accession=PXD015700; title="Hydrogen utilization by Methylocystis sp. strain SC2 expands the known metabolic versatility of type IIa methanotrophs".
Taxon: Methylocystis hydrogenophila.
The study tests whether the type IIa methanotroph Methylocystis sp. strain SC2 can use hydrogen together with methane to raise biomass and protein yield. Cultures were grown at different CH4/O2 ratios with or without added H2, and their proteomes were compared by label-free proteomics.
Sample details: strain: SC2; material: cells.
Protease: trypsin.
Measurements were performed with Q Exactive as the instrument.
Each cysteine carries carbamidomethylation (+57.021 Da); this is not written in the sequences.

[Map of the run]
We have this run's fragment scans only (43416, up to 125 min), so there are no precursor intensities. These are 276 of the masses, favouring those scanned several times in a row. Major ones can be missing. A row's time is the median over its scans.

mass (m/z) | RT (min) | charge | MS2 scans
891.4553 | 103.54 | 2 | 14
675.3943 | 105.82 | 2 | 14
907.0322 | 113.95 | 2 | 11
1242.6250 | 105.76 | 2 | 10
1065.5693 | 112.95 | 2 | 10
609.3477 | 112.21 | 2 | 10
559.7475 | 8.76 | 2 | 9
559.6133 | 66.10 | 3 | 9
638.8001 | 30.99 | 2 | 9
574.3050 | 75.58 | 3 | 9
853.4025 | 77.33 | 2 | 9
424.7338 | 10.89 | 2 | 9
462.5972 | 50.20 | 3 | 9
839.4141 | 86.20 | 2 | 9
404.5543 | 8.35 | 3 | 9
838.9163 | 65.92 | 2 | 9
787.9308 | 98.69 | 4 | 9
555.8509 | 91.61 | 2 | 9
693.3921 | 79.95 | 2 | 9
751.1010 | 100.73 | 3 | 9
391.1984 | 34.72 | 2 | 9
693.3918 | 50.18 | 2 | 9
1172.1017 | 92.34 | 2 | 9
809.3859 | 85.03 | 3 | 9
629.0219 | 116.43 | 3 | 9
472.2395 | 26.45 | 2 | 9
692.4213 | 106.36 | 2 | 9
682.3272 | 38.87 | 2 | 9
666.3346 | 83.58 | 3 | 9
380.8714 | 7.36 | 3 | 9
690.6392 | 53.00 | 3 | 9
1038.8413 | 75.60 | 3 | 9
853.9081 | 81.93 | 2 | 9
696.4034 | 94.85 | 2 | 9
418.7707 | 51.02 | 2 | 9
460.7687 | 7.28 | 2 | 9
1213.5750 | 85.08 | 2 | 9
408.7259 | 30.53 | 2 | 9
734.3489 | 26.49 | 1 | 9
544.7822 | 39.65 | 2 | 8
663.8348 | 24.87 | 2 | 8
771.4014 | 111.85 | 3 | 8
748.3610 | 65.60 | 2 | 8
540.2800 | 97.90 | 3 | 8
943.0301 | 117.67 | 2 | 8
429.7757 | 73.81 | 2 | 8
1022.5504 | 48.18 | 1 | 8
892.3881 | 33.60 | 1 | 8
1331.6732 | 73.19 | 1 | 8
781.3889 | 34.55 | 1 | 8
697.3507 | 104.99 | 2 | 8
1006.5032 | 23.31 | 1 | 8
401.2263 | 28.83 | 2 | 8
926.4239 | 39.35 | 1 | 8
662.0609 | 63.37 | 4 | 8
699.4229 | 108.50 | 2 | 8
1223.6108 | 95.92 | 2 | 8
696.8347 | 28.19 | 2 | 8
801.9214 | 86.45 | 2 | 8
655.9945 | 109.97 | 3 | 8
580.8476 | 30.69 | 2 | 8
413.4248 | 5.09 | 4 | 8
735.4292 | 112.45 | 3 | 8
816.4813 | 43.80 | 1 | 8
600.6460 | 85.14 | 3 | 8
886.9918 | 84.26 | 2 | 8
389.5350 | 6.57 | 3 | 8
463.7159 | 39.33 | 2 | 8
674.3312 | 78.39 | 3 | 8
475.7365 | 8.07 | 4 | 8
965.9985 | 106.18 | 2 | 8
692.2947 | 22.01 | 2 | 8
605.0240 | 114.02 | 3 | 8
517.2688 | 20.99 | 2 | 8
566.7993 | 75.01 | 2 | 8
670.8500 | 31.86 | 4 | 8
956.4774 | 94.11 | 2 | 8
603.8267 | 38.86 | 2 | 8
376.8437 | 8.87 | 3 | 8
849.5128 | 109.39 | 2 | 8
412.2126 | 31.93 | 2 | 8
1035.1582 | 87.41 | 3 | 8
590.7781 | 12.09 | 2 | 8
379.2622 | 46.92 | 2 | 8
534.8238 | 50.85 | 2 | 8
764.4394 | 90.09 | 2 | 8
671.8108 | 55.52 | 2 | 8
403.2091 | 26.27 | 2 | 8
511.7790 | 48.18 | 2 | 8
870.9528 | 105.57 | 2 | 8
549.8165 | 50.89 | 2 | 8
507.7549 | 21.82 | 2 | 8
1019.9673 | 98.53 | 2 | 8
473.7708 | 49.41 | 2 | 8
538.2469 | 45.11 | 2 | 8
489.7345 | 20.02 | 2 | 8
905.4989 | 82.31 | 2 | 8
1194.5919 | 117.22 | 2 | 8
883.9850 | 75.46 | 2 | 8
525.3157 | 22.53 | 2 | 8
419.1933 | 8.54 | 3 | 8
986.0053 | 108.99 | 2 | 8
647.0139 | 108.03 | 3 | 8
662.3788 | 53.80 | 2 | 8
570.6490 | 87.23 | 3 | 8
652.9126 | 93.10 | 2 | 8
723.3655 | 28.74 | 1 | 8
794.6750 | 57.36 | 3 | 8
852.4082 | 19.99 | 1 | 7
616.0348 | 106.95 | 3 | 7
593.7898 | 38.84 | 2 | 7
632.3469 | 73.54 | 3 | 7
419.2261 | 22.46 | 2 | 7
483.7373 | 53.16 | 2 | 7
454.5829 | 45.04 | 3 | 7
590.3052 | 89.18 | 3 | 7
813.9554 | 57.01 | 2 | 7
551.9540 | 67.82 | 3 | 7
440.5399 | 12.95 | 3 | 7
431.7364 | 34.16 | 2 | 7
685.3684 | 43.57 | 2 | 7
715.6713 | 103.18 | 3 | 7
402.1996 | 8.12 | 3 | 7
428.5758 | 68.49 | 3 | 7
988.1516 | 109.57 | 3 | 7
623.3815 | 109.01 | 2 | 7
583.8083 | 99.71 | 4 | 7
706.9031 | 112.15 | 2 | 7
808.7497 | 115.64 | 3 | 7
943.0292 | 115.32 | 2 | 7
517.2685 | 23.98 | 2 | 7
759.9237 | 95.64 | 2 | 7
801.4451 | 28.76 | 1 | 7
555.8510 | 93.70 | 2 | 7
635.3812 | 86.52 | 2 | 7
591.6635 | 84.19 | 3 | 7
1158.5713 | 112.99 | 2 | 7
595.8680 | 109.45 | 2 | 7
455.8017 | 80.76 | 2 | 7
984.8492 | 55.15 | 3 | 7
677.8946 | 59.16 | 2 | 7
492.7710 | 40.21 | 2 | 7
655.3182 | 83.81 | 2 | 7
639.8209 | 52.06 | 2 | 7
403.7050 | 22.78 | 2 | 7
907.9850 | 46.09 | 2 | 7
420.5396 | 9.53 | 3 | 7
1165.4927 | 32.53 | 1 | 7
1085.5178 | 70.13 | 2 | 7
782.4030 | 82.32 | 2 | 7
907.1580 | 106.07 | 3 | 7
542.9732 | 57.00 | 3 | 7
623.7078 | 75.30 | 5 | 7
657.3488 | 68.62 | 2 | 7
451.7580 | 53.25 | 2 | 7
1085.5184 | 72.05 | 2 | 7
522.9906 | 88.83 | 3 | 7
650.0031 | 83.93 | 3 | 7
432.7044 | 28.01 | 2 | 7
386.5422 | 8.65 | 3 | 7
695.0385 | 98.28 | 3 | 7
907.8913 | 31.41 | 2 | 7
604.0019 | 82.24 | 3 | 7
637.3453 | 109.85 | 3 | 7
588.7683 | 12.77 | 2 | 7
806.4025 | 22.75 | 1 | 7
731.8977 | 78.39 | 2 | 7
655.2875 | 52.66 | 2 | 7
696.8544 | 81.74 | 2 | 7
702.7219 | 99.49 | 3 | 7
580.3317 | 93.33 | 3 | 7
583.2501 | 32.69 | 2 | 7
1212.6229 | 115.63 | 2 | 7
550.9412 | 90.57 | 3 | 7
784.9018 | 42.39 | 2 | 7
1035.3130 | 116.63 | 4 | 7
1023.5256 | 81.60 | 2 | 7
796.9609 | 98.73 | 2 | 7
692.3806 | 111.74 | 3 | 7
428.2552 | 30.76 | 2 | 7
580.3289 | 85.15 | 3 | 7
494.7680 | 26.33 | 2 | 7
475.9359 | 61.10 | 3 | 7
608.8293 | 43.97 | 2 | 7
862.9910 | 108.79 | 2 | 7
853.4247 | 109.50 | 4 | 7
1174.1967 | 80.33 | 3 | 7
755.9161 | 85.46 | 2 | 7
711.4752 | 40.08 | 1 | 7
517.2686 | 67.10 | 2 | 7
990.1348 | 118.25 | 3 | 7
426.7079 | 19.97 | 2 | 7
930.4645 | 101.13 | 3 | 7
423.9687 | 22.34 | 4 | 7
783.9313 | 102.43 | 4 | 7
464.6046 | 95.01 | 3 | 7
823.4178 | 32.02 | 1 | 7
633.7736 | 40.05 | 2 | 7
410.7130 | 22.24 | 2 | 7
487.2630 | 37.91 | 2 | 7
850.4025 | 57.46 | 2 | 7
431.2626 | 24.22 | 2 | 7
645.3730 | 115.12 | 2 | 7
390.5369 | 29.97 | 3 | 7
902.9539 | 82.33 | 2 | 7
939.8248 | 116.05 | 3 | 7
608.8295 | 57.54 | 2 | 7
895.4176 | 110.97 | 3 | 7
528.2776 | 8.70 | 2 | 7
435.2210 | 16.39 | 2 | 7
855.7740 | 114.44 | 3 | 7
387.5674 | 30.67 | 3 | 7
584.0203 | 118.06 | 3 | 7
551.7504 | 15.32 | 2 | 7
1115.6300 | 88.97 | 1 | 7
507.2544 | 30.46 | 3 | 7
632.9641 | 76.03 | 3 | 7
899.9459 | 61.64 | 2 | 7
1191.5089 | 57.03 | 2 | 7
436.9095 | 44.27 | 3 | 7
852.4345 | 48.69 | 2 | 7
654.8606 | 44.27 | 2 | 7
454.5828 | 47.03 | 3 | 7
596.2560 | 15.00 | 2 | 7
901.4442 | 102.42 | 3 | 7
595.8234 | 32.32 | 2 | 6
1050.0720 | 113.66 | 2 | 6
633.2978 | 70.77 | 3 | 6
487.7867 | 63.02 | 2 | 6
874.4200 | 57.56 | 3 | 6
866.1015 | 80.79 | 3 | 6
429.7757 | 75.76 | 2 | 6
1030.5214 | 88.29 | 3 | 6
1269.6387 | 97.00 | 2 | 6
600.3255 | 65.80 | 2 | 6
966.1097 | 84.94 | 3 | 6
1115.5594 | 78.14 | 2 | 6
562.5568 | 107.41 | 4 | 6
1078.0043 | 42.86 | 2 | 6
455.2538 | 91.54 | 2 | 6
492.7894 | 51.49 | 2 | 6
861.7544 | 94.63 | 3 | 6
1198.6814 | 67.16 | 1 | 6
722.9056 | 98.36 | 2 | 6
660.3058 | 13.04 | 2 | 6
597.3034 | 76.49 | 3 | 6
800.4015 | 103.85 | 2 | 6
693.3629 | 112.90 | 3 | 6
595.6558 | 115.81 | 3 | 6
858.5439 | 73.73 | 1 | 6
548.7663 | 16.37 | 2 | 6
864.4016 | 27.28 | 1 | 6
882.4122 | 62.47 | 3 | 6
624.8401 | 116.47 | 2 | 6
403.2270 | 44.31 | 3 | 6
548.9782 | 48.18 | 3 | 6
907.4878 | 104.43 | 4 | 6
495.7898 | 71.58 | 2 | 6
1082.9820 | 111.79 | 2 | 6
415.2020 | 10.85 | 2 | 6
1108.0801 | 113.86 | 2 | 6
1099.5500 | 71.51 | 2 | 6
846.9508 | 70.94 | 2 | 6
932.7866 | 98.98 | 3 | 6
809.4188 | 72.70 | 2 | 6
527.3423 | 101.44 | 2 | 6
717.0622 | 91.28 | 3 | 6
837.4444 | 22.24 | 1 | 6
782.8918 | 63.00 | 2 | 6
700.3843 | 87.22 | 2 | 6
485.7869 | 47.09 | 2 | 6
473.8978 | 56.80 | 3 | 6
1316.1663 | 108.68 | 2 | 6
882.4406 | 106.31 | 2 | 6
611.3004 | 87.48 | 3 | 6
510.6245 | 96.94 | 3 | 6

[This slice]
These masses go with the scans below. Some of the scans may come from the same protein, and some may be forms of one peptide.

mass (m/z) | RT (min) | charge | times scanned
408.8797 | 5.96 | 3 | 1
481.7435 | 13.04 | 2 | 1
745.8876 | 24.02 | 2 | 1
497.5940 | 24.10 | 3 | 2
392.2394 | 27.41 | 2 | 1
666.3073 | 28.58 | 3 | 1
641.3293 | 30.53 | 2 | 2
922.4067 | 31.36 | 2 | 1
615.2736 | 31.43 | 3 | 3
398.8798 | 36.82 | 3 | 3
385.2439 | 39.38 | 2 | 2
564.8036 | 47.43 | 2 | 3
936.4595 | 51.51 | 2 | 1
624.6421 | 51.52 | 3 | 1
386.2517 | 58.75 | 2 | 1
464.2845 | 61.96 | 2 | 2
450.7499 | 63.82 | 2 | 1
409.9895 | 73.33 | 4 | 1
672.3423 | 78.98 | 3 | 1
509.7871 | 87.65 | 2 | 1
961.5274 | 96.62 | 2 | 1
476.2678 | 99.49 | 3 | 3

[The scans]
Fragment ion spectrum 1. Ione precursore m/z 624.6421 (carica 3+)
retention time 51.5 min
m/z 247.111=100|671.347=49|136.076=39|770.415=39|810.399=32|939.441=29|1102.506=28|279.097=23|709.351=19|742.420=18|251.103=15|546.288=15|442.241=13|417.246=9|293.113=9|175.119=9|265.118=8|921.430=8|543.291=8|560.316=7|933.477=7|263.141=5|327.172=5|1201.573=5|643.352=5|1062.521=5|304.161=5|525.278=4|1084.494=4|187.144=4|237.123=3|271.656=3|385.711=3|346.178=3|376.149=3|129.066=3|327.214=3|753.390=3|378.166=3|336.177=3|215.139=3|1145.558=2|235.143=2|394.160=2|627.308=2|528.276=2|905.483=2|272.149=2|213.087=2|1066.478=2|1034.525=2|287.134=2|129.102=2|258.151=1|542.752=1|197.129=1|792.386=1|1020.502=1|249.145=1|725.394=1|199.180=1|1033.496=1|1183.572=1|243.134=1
Candidate: RAVDTQVYETYEIER [99%]
From: 3-isopropylmalate dehydrogenase (leuB, A0ABX6EIH5, Methylocystis rosea)
Ions assigned:
175.12	y1+
304.16	y2+
417.25	y3+
546.29	y4+
709.35	y5+
810.40	y6+
939.44	y7+
1102.51	y8+
1201.57	y9+
327.21	b3+
442.24	b4+
543.29	b5+
272.15	b5++
671.35	b6+
336.18	b6++
770.42	b7+
385.71	b7++
933.48	b8+
1062.52	b9+
287.13	y2-NH3+
528.28	y4-H2O+
346.18	y5-H2O++
792.39	y6-H2O+
921.43	y7-H2O+
1084.49	y8-H2O+
542.75	y8-H2O++
1183.57	y9-H2O+
525.28	b5-H2O+
263.14	b5-H2O++
327.17	b6-H2O++
753.39	b7-NH3+
1145.56	b10-H2O+
643.35	a6+
742.42	a7+
905.48	a8+
1034.53	a9+
215.14	internal EI-CO
237.12	internal TY-CO
243.13	internal EI
265.12	internal TY
293.11	internal YE
376.15	internal YET-H2O
394.16	internal YET
136.08	Y immonium

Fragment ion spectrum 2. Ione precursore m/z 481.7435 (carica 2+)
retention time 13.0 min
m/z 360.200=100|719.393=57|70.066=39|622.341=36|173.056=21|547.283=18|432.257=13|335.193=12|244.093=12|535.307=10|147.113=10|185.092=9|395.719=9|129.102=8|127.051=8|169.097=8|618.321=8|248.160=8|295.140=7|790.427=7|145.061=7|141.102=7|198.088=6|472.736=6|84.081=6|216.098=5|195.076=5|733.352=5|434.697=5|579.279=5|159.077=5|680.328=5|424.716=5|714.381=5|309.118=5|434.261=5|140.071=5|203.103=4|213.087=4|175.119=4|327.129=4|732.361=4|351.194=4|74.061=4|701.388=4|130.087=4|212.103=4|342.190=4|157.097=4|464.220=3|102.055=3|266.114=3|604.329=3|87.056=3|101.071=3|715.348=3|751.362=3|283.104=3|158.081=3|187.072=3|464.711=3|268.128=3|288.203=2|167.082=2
Candidate: GDAPSTVSTK [99%]
From: 3-isopropylmalate dehydrogenase (leuB, A0ABX6EIH5, Methylocystis rosea)
Ions assigned:
147.11	y1+
248.16	y2+
335.19	y3+
434.26	y4+
535.31	y5+
622.34	y6+
719.39	y7+
360.20	y7++
790.43	y8+
395.72	y8++
173.06	b2+
244.09	b3+
129.10	y1-H2O+
130.09	y1-NH3+
604.33	y6-H2O+
701.39	y7-H2O+
351.19	y7-H2O++
145.06	a2+
216.10	a3+
472.74	p-H2O++
141.10	internal AP-CO
157.10	internal PS-CO
159.08	internal DA-CO
167.08	internal PS-H2O
169.10	internal AP
185.09	internal PS
187.07	internal DA
70.07	P immonium
74.06	T immonium
84.08	K-NH3 immonium

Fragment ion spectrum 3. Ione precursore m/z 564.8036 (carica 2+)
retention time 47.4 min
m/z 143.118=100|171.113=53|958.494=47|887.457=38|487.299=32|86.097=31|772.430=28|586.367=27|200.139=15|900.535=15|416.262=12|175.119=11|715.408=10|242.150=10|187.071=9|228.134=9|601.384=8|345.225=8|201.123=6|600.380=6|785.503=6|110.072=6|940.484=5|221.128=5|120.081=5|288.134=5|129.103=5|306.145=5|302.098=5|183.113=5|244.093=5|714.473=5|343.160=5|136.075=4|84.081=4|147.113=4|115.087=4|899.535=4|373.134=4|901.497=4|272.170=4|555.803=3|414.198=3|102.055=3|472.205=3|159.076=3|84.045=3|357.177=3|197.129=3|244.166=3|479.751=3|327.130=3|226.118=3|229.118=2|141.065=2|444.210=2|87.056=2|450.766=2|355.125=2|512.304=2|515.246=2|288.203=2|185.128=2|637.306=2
Candidate: GIADGEVAAGIR [99%]
From: DUF1013 domain-containing protein (EHO51_08670, A0A3G8M515, Methylocystis rosea)
Ions assigned:
175.12	y1+
288.20	y2+
345.23	y3+
416.26	y4+
487.30	y5+
586.37	y6+
715.41	y7+
772.43	y8+
887.46	y9+
958.49	y10+
479.75	y10++
171.11	b2+
242.15	b3+
357.18	b4+
414.20	b5+
940.48	y10-H2O+
143.12	a2+
555.80	p-H2O++
159.08	internal AD-CO
185.13	internal IA
187.07	internal AD
201.12	internal EV-CO
229.12	internal EV
244.09	internal ADG
302.10	internal DGE
373.13	internal ADGE
84.05	E-H2O immonium
86.10	L/I immonium
102.06	E immonium

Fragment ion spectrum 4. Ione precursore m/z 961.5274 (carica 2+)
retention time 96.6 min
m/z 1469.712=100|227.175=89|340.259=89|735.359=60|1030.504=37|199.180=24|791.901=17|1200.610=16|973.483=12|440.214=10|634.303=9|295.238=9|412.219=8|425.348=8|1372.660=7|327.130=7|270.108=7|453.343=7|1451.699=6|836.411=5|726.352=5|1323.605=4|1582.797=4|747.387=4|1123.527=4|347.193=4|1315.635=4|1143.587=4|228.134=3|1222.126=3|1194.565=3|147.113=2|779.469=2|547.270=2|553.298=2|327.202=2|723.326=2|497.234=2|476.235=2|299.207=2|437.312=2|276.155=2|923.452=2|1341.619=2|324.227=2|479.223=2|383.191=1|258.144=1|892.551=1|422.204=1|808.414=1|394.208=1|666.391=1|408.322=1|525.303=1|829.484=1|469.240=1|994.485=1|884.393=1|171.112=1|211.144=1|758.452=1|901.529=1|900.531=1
Candidate: LLLLPGDGIGPEISAEAEK [99%]
From: 3-isopropylmalate dehydrogenase (leuB, A0ABX6EIH5, Methylocystis rosea)
Ions assigned:
147.11	y1+
276.16	y2+
347.19	y3+
476.24	y4+
547.27	y5+
634.30	y6+
747.39	y7+
973.48	y9+
1030.50	y10+
1143.59	y11+
1200.61	y12+
1315.64	y13+
1372.66	y14+
1469.71	y15+
735.36	y15++
1582.80	y16+
791.90	y16++
227.18	b2+
340.26	b3+
453.34	b4+
779.47	b8+
892.55	b9+
258.14	y2-H2O+
1451.70	y15-H2O+
726.35	y15-H2O++
199.18	a2+
425.35	a4+
171.11	internal GI
211.14	internal LP
228.13	internal GIG
270.11	internal PGD
324.23	internal LLP
327.13	internal PGDG
383.19	internal LPGD
437.31	internal LLLP
440.21	internal PGDGI
497.23	internal PGDGIG

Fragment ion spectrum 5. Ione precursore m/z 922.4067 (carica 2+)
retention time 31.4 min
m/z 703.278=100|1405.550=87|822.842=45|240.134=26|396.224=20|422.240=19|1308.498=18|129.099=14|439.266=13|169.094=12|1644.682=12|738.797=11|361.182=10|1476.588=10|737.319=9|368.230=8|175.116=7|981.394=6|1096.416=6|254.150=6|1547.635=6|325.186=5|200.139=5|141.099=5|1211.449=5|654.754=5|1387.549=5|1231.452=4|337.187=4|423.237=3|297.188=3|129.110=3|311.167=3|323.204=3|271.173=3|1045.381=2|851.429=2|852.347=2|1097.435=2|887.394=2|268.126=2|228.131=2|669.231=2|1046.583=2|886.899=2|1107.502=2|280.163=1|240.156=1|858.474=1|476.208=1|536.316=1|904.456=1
Candidate: AKPAAPPDDEDNFDADR [99%]
From: DUF1013 domain-containing protein (EHO51_08670, A0A3G8M515, Methylocystis rosea)
Ions assigned:
175.12	y1+
361.18	y3+
476.21	y4+
737.32	y6+
852.35	y7+
981.39	y8+
1096.42	y9+
1211.45	y10+
1308.50	y11+
654.75	y11++
1405.55	y12+
703.28	y12++
1476.59	y13+
738.80	y13++
1547.64	y14+
1644.68	y15+
822.84	y15++
886.90	y16++
200.14	b2+
297.19	b3+
368.23	b4+
439.27	b5+
536.32	b6+
1107.50	b11+
1387.55	y12-H2O+
280.16	b3-NH3+
422.24	b5-NH3+
240.13	internal PAA
337.19	internal PAAP
669.23	internal PPDDED
887.39	y16++ isotope

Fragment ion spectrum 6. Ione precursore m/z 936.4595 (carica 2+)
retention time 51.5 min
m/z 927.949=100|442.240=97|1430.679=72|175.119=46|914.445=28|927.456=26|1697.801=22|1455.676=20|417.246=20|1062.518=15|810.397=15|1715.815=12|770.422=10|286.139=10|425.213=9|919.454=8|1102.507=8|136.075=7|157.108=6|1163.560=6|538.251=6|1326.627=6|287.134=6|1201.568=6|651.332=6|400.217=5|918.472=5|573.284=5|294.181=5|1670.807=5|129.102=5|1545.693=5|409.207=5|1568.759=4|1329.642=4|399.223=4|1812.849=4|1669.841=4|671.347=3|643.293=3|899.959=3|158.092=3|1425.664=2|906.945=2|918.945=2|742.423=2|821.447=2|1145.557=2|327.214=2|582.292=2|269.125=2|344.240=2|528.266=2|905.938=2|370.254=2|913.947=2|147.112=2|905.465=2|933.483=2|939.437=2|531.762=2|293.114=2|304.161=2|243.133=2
Same neutral mass as scan 1, in a different charge state and at about the same time. The peaks in common include that scan's b9+, y1+, y2+, y3+, y6+, y7+, y8+ and y9+.
Candidate: RAVDTQVYETYEIER [99%]
From: 3-isopropylmalate dehydrogenase (leuB, A0ABX6EIH5, Methylocystis rosea)
Ions assigned:
175.12	y1+
304.16	y2+
417.25	y3+
810.40	y6+
939.44	y7+
1102.51	y8+
1201.57	y9+
1329.64	y10+
1430.68	y11+
1545.69	y12+
1715.82	y14+
327.21	b3+
442.24	b4+
671.35	b6+
770.42	b7+
933.48	b8+
1062.52	b9+
531.76	b9++
1163.56	b10+
582.29	b10++
1326.63	b11+
1455.68	b12+
1568.76	b13+
1697.80	b14+
157.11	y1-H2O+
158.09	y1-NH3+
287.13	y2-NH3+
400.22	y3-NH3+
425.21	b4-NH3+
1145.56	b10-H2O+
573.28	b10-H2O++
742.42	a7+
927.46	p-H2O++
927.95	p-NH3++
243.13	internal EI
286.14	internal AVD
293.11	internal YE
136.08	Y immonium

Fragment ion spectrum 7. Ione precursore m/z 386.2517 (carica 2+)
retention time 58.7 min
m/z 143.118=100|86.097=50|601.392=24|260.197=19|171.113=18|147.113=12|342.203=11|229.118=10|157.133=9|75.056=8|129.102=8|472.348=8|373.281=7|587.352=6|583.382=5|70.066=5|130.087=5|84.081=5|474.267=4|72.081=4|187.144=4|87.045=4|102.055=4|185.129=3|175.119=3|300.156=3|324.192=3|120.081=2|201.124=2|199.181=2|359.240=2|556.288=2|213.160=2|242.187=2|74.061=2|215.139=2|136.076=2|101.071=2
Candidate: GIEVILK [98%]
From: Uptake hydrogenase large subunit (EHO51_17480, A0A3G8MAN2, Methylocystis rosea)
Ions assigned:
147.11	y1+
260.20	y2+
373.28	y3+
472.35	y4+
601.39	y5+
171.11	b2+
300.16	b3+
129.10	y1-H2O+
130.09	y1-NH3+
242.19	y2-H2O+
583.38	y5-H2O+
143.12	a2+
201.12	internal EV-CO
213.16	internal VI
229.12	internal EV
324.19	internal IEV-H2O
342.20	internal IEV
72.08	V immonium
84.08	K-NH3 immonium
86.10	L/I immonium
102.06	E immonium

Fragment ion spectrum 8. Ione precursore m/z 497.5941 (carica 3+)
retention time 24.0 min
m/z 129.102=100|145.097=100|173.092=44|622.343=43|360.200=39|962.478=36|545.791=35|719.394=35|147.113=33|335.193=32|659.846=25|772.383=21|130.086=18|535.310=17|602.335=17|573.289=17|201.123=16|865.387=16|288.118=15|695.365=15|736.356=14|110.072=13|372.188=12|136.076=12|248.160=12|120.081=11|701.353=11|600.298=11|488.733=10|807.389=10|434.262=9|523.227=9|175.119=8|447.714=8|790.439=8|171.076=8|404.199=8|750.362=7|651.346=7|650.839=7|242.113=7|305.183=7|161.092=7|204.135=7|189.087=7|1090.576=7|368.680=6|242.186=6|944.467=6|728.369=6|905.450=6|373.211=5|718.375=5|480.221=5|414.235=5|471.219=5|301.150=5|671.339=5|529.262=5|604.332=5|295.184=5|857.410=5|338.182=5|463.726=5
Relative to scan 2, this peptide measures about 528.29 Da heavier. Shared peaks include scan 2's y1+, y2+, y3+, y4+, y5+, y6+, y7+ and y7++. Shifted by that mass: that scan's b2+ to 701.35 (b7+ here), b3+ to 772.38 (b8+ here).
Candidate: TADIKGDAPSTVSTK [99%]
From: 3-isopropylmalate dehydrogenase (leuB, A0ABX6EIH5, Methylocystis rosea)
Ions assigned:
147.11	y1+
248.16	y2+
335.19	y3+
434.26	y4+
535.31	y5+
622.34	y6+
719.39	y7+
360.20	y7++
905.45	y9+
962.48	y10+
1090.58	y11+
545.79	y11++
602.34	y12++
659.85	y13++
695.37	y14++
173.09	b2+
288.12	b3+
701.35	b7+
772.38	b8+
529.26	b11++
129.10	y1-H2O+
130.09	y1-NH3+
604.33	y6-H2O+
944.47	y10-H2O+
650.84	y13-H2O++
145.10	a2+
161.09	internal ST-CO
171.08	internal ST-H2O
189.09	internal ST
201.12	internal TV
242.19	internal IK
301.15	internal KGD
372.19	internal KGDA
414.24	internal DIKG
573.29	internal PSTVST
651.35	y13-H2O++ isotope

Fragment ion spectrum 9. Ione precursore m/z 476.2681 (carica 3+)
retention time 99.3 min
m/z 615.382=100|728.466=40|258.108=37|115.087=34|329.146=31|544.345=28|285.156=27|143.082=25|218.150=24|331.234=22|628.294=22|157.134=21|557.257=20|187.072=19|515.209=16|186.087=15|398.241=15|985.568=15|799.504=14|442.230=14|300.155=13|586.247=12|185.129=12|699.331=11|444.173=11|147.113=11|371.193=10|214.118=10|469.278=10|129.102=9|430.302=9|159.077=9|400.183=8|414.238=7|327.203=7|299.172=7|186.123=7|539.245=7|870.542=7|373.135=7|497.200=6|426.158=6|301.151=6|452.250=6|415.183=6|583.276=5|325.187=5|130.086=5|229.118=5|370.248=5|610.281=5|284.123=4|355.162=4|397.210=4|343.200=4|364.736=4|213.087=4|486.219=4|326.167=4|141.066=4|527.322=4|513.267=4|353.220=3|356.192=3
Candidate: AADAIDAAIANVLAK [99%]
From: 3-isopropylmalate dehydrogenase (leuB, A0ABX6EIH5, Methylocystis rosea)
Ions assigned:
147.11	y1+
218.15	y2+
331.23	y3+
430.30	y4+
544.35	y5+
615.38	y6+
728.47	y7+
364.74	y7++
799.50	y8+
870.54	y9+
985.57	y10+
143.08	b2+
258.11	b3+
329.15	b4+
442.23	b5+
557.26	b6+
628.29	b7+
699.33	b8+
129.10	y1-H2O+
130.09	y1-NH3+
527.32	y5-NH3+
539.25	b6-H2O+
610.28	b7-H2O+
115.09	a2+
301.15	a4+
414.24	a5+
157.13	internal AI-CO
159.08	internal AD-CO
185.13	internal AI
186.09	internal AN
186.12	internal NV-CO
187.07	internal AD
214.12	internal NV
229.12	internal ID
285.16	internal ANV
299.17	internal IAN
300.16	internal DAI
327.20	internal NVL
371.19	internal ADAI
398.24	internal IANV
415.18	internal DAID

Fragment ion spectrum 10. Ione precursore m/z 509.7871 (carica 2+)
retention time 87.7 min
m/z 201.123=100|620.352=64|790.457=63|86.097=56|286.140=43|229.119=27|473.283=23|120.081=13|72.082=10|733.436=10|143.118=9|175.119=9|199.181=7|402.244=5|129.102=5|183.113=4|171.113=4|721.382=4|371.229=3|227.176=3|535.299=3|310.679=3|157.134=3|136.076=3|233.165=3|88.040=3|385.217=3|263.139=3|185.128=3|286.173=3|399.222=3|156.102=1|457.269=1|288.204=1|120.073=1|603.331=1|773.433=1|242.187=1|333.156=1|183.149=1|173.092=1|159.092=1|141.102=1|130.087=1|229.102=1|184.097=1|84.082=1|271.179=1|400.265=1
Candidate: DLGLFANLR [99%]
From: 3-isopropylmalate dehydrogenase (leuB, A0ABX6EIH5, Methylocystis rosea)
Ions assigned:
175.12	y1+
288.20	y2+
402.24	y3+
473.28	y4+
620.35	y5+
310.68	y5++
733.44	y6+
790.46	y7+
229.12	b2+
286.14	b3+
399.22	b4+
271.18	y2-NH3+
385.22	y3-NH3+
603.33	y5-NH3+
773.43	y7-NH3+
88.04	a1+
201.12	a2+
371.23	a4+
143.12	internal LG-CO
171.11	internal LG
333.16	internal FAN
86.10	L/I immonium
120.08	F immonium

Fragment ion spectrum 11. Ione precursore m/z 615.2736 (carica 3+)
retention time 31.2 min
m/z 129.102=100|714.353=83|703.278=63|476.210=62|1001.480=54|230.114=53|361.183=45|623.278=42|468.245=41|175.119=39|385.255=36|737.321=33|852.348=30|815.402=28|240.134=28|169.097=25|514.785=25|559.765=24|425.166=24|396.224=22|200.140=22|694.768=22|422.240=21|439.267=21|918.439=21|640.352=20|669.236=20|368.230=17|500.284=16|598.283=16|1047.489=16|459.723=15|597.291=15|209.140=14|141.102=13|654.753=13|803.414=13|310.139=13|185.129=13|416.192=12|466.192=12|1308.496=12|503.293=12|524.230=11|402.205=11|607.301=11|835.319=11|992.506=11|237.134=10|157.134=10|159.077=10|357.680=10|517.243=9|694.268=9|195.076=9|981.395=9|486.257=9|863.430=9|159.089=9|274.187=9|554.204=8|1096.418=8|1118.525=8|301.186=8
The same neutral mass as scan 5, at another charge and at about the same time. The peaks in common include that scan's y4+, y6+, y7+, y8+, y9+, y11+, y11++ and y12++.
Candidate: AKPAAPPDDEDNFDADR [99%]
From: DUF1013 domain-containing protein (EHO51_08670, A0A3G8M515, Methylocystis rosea)
Ions assigned:
175.12	y1+
361.18	y3+
476.21	y4+
623.28	y5+
737.32	y6+
852.35	y7+
981.40	y8+
1096.42	y9+
1308.50	y11+
654.75	y11++
703.28	y12++
200.14	b2+
368.23	b4+
439.27	b5+
863.43	b9+
835.32	y7-NH3+
694.27	y12-H2O++
694.77	y12-NH3++
422.24	b5-NH3+
240.13	internal PAA
310.14	internal PPD
425.17	internal PPDD
669.24	internal PPDDED

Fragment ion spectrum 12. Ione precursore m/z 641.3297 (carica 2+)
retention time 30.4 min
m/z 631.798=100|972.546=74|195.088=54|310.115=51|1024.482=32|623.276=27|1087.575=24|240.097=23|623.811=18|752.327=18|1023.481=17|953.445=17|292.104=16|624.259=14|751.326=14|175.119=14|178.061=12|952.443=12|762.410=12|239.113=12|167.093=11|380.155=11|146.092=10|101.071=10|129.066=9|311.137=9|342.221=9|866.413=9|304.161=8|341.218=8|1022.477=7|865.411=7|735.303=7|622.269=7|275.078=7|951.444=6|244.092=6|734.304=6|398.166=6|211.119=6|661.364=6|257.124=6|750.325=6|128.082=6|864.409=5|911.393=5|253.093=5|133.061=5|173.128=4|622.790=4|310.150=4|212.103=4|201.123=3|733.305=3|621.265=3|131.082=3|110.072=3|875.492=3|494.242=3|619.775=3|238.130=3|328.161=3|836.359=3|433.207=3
Candidate: GHDPITSGQLTR [99%]
From: DUF1013 domain-containing protein (EHO51_08670, A0A3G8M515, Methylocystis rosea)
Ions assigned:
175.12	y1+
661.36	y6+
762.41	y7+
875.49	y8+
972.55	y9+
1087.58	y10+
195.09	b2+
310.12	b3+
292.10	b3-H2O+
167.09	a2+
101.07	Q immonium
110.07	H immonium

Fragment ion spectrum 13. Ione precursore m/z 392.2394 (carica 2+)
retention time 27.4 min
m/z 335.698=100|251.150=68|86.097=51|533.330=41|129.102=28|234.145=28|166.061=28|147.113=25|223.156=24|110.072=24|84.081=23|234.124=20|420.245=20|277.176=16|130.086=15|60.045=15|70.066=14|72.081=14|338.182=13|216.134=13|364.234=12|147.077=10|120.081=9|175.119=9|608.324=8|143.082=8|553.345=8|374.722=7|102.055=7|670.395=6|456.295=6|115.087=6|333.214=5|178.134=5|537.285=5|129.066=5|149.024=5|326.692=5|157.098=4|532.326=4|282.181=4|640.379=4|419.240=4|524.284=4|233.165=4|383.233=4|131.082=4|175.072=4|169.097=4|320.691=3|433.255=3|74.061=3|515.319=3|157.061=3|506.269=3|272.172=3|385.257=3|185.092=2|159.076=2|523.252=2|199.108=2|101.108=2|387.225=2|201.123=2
Candidate: LHLSVSK [99%]
From: DUF1013 domain-containing protein (EHO51_08670, A0A3G8M515, Methylocystis rosea)
Ions assigned:
147.11	y1+
234.15	y2+
333.21	y3+
420.25	y4+
533.33	y5+
335.70	y6++
251.15	b2+
364.23	b3+
129.10	y1-H2O+
130.09	y1-NH3+
216.13	y2-H2O+
515.32	y5-H2O+
326.69	y6-H2O++
433.26	b4-H2O+
532.33	b5-H2O+
223.16	a2+
383.23	p-H2O++
201.12	internal LS
338.18	internal HLS
387.23	internal LSVS
60.05	S immonium
72.08	V immonium
84.08	K-NH3 immonium
86.10	L/I immonium
101.11	K immonium
110.07	H immonium

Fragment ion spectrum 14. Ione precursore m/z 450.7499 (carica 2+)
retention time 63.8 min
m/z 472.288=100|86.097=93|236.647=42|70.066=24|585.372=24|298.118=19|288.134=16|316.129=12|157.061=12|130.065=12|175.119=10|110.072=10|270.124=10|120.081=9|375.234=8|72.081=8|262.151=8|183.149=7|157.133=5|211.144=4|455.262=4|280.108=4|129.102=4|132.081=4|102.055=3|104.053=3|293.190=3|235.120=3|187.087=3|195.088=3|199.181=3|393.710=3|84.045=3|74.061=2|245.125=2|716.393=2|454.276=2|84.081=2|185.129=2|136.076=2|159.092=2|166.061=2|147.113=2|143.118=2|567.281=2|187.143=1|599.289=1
Candidate: EWLPLSR [99%]
From: CdiI immunity protein domain-containing protein (F7D13_05640, A0ABX6EI66, Methylocystis rosea)
Ions assigned:
175.12	y1+
262.15	y2+
375.23	y3+
472.29	y4+
236.65	y4++
585.37	y5+
293.19	y5++
316.13	b2+
245.13	y2-NH3+
454.28	y4-H2O+
455.26	y4-NH3+
298.12	b2-H2O+
102.06	a1+
288.13	a2+
183.15	internal LP-CO
211.14	internal LP
70.07	P immonium
84.05	E-H2O immonium
86.10	L/I immonium
159.09	W immonium

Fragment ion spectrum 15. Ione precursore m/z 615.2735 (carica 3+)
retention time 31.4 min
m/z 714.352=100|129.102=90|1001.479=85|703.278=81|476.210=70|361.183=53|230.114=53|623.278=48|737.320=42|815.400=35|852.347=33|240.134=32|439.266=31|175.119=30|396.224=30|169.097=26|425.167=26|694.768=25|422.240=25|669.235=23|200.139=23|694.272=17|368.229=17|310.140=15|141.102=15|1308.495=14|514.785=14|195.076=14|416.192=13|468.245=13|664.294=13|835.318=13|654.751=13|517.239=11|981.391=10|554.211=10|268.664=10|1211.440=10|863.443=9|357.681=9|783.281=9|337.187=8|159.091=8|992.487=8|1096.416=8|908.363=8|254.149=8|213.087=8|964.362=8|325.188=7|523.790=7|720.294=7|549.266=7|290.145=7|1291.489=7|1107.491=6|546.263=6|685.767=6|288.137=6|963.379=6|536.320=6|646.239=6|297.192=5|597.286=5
Same neutral mass as scan 5, at another charge and at about the same time. Recurring here: scan 5's y6+, y7+, y8+, y9+, y10+, y11+, y11++ and y12++.
Candidate: AKPAAPPDDEDNFDADR [98%]
From: DUF1013 domain-containing protein (EHO51_08670, A0A3G8M515, Methylocystis rosea)
Ions assigned:
175.12	y1+
290.15	y2+
361.18	y3+
476.21	y4+
623.28	y5+
737.32	y6+
852.35	y7+
981.39	y8+
1096.42	y9+
1211.44	y10+
1308.50	y11+
654.75	y11++
703.28	y12++
200.14	b2+
297.19	b3+
368.23	b4+
439.27	b5+
536.32	b6+
268.66	b6++
1107.49	b11+
720.29	y6-NH3+
835.32	y7-NH3+
963.38	y8-H2O+
964.36	y8-NH3+
646.24	y11-NH3++
694.27	y12-H2O++
694.77	y12-NH3++
422.24	b5-NH3+
141.10	internal PA-CO
169.10	internal PA
213.09	internal PD
240.13	internal PAA
310.14	internal PPD
337.19	internal PAAP
425.17	internal PPDD
549.27	internal PAAPPD
554.21	internal PPDDE
669.24	internal PPDDED

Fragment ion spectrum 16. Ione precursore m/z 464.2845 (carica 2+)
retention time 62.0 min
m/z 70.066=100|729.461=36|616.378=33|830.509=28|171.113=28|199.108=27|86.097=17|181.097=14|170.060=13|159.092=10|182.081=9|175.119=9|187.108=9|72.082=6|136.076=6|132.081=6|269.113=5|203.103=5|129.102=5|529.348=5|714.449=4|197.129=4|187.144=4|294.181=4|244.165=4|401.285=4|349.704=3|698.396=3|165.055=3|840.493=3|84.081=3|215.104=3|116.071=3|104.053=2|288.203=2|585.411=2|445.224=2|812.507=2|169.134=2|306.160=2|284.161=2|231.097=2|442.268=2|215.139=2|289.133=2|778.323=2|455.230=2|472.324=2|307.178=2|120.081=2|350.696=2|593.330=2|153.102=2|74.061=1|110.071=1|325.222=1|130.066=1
Candidate: PTISQLIR [99%]
From: Small ribosomal subunit protein uS12 (rpsL, A0A3G8M6L8, Methylocystis rosea)
Ions assigned:
175.12	y1+
288.20	y2+
401.29	y3+
529.35	y4+
616.38	y5+
729.46	y6+
830.51	y7+
199.11	b2+
812.51	y7-H2O+
181.10	b2-H2O+
294.18	b3-H2O+
171.11	a2+
187.14	internal TI-CO
197.13	internal TI-H2O
215.14	internal TI
442.27	internal ISQL
70.07	P immonium
74.06	T immonium
86.10	L/I immonium

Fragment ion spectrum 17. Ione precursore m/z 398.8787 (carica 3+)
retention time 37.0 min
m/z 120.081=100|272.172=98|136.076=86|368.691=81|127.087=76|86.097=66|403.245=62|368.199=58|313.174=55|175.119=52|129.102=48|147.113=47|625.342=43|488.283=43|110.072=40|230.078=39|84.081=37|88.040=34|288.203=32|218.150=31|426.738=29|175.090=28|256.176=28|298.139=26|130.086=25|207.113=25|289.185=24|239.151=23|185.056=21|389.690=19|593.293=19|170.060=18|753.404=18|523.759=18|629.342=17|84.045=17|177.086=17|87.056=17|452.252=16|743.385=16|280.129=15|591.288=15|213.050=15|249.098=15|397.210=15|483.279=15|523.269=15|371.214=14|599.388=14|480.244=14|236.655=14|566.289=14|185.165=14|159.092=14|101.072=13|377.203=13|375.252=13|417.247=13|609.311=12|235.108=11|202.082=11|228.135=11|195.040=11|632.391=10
Candidate: DNIVQHAELR [99%]
From: Nitrogenase iron protein (nifH, A0A3G8M8F7, Methylocystis rosea)
Ions assigned:
175.12	y1+
288.20	y2+
417.25	y3+
488.28	y4+
625.34	y5+
313.17	y5++
753.40	y6+
377.20	y6++
426.74	y7++
483.28	y8++
230.08	b2+
368.20	y6-H2O++
368.69	y6-NH3++
213.05	b2-NH3+
88.04	a1+
202.08	a2+
84.05	E-H2O immonium
86.10	L/I immonium
87.06	N immonium
101.07	Q immonium
110.07	H immonium

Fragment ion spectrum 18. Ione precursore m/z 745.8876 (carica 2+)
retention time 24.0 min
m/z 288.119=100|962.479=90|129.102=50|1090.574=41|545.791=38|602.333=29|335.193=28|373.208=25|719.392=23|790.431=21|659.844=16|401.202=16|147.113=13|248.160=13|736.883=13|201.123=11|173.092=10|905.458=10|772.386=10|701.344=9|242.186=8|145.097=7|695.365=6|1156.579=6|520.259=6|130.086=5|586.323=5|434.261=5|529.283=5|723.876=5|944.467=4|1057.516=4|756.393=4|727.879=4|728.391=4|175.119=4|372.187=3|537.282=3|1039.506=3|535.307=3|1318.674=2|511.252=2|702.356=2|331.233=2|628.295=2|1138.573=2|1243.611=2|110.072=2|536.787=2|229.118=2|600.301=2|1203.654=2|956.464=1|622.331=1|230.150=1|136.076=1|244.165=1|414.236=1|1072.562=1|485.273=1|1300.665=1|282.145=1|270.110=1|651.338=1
Same neutral mass as scan 8, at another charge and at about the same time. Recurring here: that scan's y7+, y9+, y10+, y11+, y11++, y12++, y13++ and y14++.
Candidate: TADIKGDAPSTVSTK [99%]
From: 3-isopropylmalate dehydrogenase (leuB, A0ABX6EIH5, Methylocystis rosea)
Ions assigned:
147.11	y1+
248.16	y2+
335.19	y3+
434.26	y4+
535.31	y5+
719.39	y7+
790.43	y8+
905.46	y9+
962.48	y10+
1090.57	y11+
545.79	y11++
1203.65	y12+
602.33	y12++
1318.67	y13+
659.84	y13++
695.37	y14++
173.09	b2+
288.12	b3+
401.20	b4+
586.32	b6+
701.34	b7+
772.39	b8+
956.46	b10+
1057.52	b11+
1156.58	b12+
1243.61	b13+
129.10	y1-H2O+
130.09	y1-NH3+
230.15	y2-H2O+
944.47	y10-H2O+
1072.56	y11-H2O+
536.79	y11-H2O++
537.28	y11-NH3++
1300.67	y13-H2O+
651.34	y13-NH3++
270.11	b3-H2O+
1039.51	b11-H2O+
520.26	b11-H2O++
1138.57	b12-H2O+
145.10	a2+
373.21	a4+
736.88	p-H2O++
201.12	internal TV
229.12	internal DI
242.19	internal IK
372.19	internal KGDA
414.24	internal DIKG

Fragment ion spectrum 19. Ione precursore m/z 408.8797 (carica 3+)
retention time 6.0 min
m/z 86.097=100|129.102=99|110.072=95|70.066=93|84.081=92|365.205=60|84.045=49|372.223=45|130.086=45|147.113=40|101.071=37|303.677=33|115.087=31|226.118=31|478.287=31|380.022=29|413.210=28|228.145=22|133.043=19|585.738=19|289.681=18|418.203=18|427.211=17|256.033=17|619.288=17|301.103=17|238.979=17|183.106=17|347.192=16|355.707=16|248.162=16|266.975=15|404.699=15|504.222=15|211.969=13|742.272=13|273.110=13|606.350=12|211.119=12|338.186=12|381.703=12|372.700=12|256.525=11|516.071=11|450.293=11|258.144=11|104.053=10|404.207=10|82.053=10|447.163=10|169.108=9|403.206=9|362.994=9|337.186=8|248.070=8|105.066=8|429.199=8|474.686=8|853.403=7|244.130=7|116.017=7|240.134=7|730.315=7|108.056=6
Candidate: ARHLQSCPQK [99%]
From: Small ribosomal subunit protein uS12 (rpsL, A0A3G8M6L8, Methylocystis rosea)
Ions assigned:
147.11	y1+
372.22	y3+
619.29	y5+
228.15	b2+
365.21	b3+
183.11	b3++
478.29	b4+
606.35	b5+
303.68	b5++
347.19	b6++
853.40	b7+
427.21	b7++
129.10	y1-H2O+
130.09	y1-NH3+
258.14	y2-NH3+
730.32	y6-NH3+
211.12	b2-NH3+
338.19	b6-H2O++
418.20	b7-H2O++
450.29	a4+
403.21	p-NH3+++
226.12	internal PQ
248.07	internal SC
70.07	P immonium
84.05	Q-NH3 immonium
84.08	K-NH3 immonium
86.10	L/I immonium
101.07	Q immonium
110.07	H immonium
133.04	C(cam) immonium

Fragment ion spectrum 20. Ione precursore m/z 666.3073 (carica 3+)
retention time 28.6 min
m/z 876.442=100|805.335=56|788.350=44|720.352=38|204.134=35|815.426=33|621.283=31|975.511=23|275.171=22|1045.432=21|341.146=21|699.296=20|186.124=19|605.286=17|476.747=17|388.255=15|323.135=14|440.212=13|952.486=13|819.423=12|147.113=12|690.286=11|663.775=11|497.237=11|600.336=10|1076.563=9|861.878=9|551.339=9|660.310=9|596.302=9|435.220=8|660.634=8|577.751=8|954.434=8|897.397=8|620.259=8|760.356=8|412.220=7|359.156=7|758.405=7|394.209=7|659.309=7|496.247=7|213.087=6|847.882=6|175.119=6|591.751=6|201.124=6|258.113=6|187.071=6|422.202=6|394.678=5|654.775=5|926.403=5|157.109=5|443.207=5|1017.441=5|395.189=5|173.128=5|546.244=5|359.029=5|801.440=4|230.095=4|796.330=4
Candidate: RHAMYEPCHGSAPDIAGK [99%]
From: 3-isopropylmalate dehydrogenase (leuB, A0ABX6EIH5, Methylocystis rosea)
Ions assigned:
147.11	y1+
204.13	y2+
275.17	y3+
388.26	y4+
600.34	y6+
758.41	y8+
815.43	y9+
952.49	y10+
476.75	y10++
605.29	y12++
496.25	b4+
659.31	b5+
788.35	b6+
394.68	b6++
443.21	b7++
1045.43	b8+
591.75	b9++
620.26	b10++
663.78	b11++
699.30	b12++
805.34	b14++
861.88	b15++
897.40	b16++
186.12	y2-H2O+
654.78	b11-H2O++
690.29	b12-H2O++
796.33	b14-H2O++
760.36	a6+
1017.44	a8+
660.31	p-H2O+++
660.63	p-NH3+++
213.09	internal PD

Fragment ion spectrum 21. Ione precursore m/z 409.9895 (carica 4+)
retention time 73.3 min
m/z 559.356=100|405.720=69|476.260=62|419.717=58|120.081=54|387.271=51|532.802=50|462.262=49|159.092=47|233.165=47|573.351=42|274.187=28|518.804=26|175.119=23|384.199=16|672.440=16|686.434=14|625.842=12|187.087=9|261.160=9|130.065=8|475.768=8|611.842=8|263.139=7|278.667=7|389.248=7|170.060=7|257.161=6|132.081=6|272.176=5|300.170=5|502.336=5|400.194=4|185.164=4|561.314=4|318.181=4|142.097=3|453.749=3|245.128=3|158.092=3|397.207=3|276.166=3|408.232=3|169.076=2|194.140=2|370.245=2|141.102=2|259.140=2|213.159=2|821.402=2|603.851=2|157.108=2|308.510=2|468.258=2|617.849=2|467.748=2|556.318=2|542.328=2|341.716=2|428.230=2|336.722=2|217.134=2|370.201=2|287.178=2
Candidate: RQDRPNAILWLVR [99%]
From: DUF1013 domain-containing protein (EHO51_08670, A0A3G8M515, Methylocystis rosea)
Ions assigned:
175.12	y1+
274.19	y2+
387.27	y3+
194.14	y3++
573.35	y4+
287.18	y4++
686.43	y5+
400.19	b3+
384.20	b6++
419.72	b7++
476.26	b8++
532.80	b9++
625.84	b10++
157.11	y1-H2O+
158.09	y1-NH3+
257.16	y2-NH3+
370.25	y3-NH3+
278.67	y4-NH3++
821.40	b7-NH3+
467.75	b8-NH3++
185.16	internal LV-CO
213.16	internal LV
272.18	internal LW-CO
300.17	internal LW
159.09	W immonium
Further peaks fit a co-eluting peptide: FLGLLTR (2+), giving b2+ 261.16, y2+ 276.17, b3+ 318.18, y3+ 389.25, y4+ 502.34, y5+ 559.36, y6+ 672.44

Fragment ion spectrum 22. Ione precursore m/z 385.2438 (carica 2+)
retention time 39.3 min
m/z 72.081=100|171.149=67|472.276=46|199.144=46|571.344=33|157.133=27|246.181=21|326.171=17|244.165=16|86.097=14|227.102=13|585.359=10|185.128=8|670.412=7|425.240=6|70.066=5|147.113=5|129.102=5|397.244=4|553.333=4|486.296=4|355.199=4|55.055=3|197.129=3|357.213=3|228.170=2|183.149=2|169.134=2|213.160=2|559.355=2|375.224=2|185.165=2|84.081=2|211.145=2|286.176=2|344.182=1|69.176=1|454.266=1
Candidate: VVVPEVK [99%]
From: DUF1013 domain-containing protein (EHO51_08670, A0A3G8M515, Methylocystis rosea)
Ions assigned:
147.11	y1+
246.18	y2+
375.22	y3+
472.28	y4+
571.34	y5+
286.18	y5++
670.41	y6+
199.14	b2+
129.10	y1-H2O+
228.17	y2-H2O+
357.21	y3-H2O+
454.27	y4-H2O+
553.33	y5-H2O+
171.15	a2+
169.13	internal VP-CO
197.13	internal VP
227.10	internal PE
326.17	internal VPE
425.24	internal VVPE
70.07	P immonium
72.08	V immonium
84.08	K-NH3 immonium

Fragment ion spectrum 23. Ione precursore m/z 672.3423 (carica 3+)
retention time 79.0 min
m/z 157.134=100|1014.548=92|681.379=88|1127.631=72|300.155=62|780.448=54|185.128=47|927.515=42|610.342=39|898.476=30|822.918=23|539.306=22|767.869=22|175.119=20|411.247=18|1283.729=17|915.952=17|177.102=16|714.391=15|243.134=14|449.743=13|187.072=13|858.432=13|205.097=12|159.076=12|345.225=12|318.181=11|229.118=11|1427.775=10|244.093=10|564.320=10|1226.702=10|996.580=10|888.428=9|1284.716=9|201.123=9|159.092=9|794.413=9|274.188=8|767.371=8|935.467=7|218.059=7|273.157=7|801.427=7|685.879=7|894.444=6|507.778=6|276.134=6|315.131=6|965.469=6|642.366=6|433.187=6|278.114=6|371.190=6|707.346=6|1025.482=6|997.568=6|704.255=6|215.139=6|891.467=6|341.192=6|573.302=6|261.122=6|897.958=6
Candidate: unknown

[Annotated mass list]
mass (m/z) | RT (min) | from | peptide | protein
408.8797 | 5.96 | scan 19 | ARHLQSCPQK | rpsL
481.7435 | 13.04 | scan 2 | GDAPSTVSTK | leuB
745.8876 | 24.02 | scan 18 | TADIKGDAPSTVSTK | leuB
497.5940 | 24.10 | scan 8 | TADIKGDAPSTVSTK | leuB
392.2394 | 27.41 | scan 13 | LHLSVSK | DUF1013 domain-containing protein (A0A3G8M515)
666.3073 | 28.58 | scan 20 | RHAMYEPCHGSAPDIAGK | leuB
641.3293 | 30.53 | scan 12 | GHDPITSGQLTR | DUF1013 domain-containing protein (A0A3G8M515)
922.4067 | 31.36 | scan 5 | AKPAAPPDDEDNFDADR | DUF1013 domain-containing protein (A0A3G8M515)
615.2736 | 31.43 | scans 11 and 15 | AKPAAPPDDEDNFDADR | DUF1013 domain-containing protein (A0A3G8M515)
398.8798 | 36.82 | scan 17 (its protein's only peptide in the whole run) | DNIVQHAELR | nifH (rests on one peptide)
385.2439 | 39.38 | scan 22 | VVVPEVK | DUF1013 domain-containing protein (A0A3G8M515)
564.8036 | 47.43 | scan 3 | GIADGEVAAGIR | DUF1013 domain-containing protein (A0A3G8M515)
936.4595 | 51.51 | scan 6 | RAVDTQVYETYEIER | leuB
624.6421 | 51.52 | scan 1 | RAVDTQVYETYEIER | leuB
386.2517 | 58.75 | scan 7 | GIEVILK | Uptake hydrogenase large subunit (A0A3G8MAN2)
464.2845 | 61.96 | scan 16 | PTISQLIR | rpsL
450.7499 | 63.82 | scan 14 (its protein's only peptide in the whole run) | EWLPLSR | CdiI immunity protein domain-containing protein (A0ABX6EI66) (rests on one peptide)
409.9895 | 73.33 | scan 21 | RQDRPNAILWLVR | DUF1013 domain-containing protein (A0A3G8M515)
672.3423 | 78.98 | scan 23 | unknown | -
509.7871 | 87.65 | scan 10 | DLGLFANLR | leuB
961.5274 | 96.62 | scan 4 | LLLLPGDGIGPEISAEAEK | leuB
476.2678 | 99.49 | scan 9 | AADAIDAAIANVLAK | leuB

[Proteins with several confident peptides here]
- Scans 1, 2, 4, 6, 8, 9, 10, 18 and 20: 7 peptides of 3-isopropylmalate dehydrogenase (leuB, A0ABX6EIH5, Methylocystis rosea). These scans cover residues 6-24, 99-107, 158-172, 280-297, 322-336 and 340-354 of its 369 residues.
- Scans 3, 5, 11, 12, 13, 15, 21 and 22: 6 peptides of DUF1013 domain-containing protein (EHO51_08670, A0A3G8M515, Methylocystis rosea). These scans cover residues 39-62, 76-89, 102-114 and 210-226 of its 238 residues.
- Scans 16 and 19: 2 peptides of Small ribosomal subunit protein uS12 (rpsL, A0A3G8M6L8, Methylocystis rosea). These scans cover residues 2-9 and 21-30 of its 123 residues.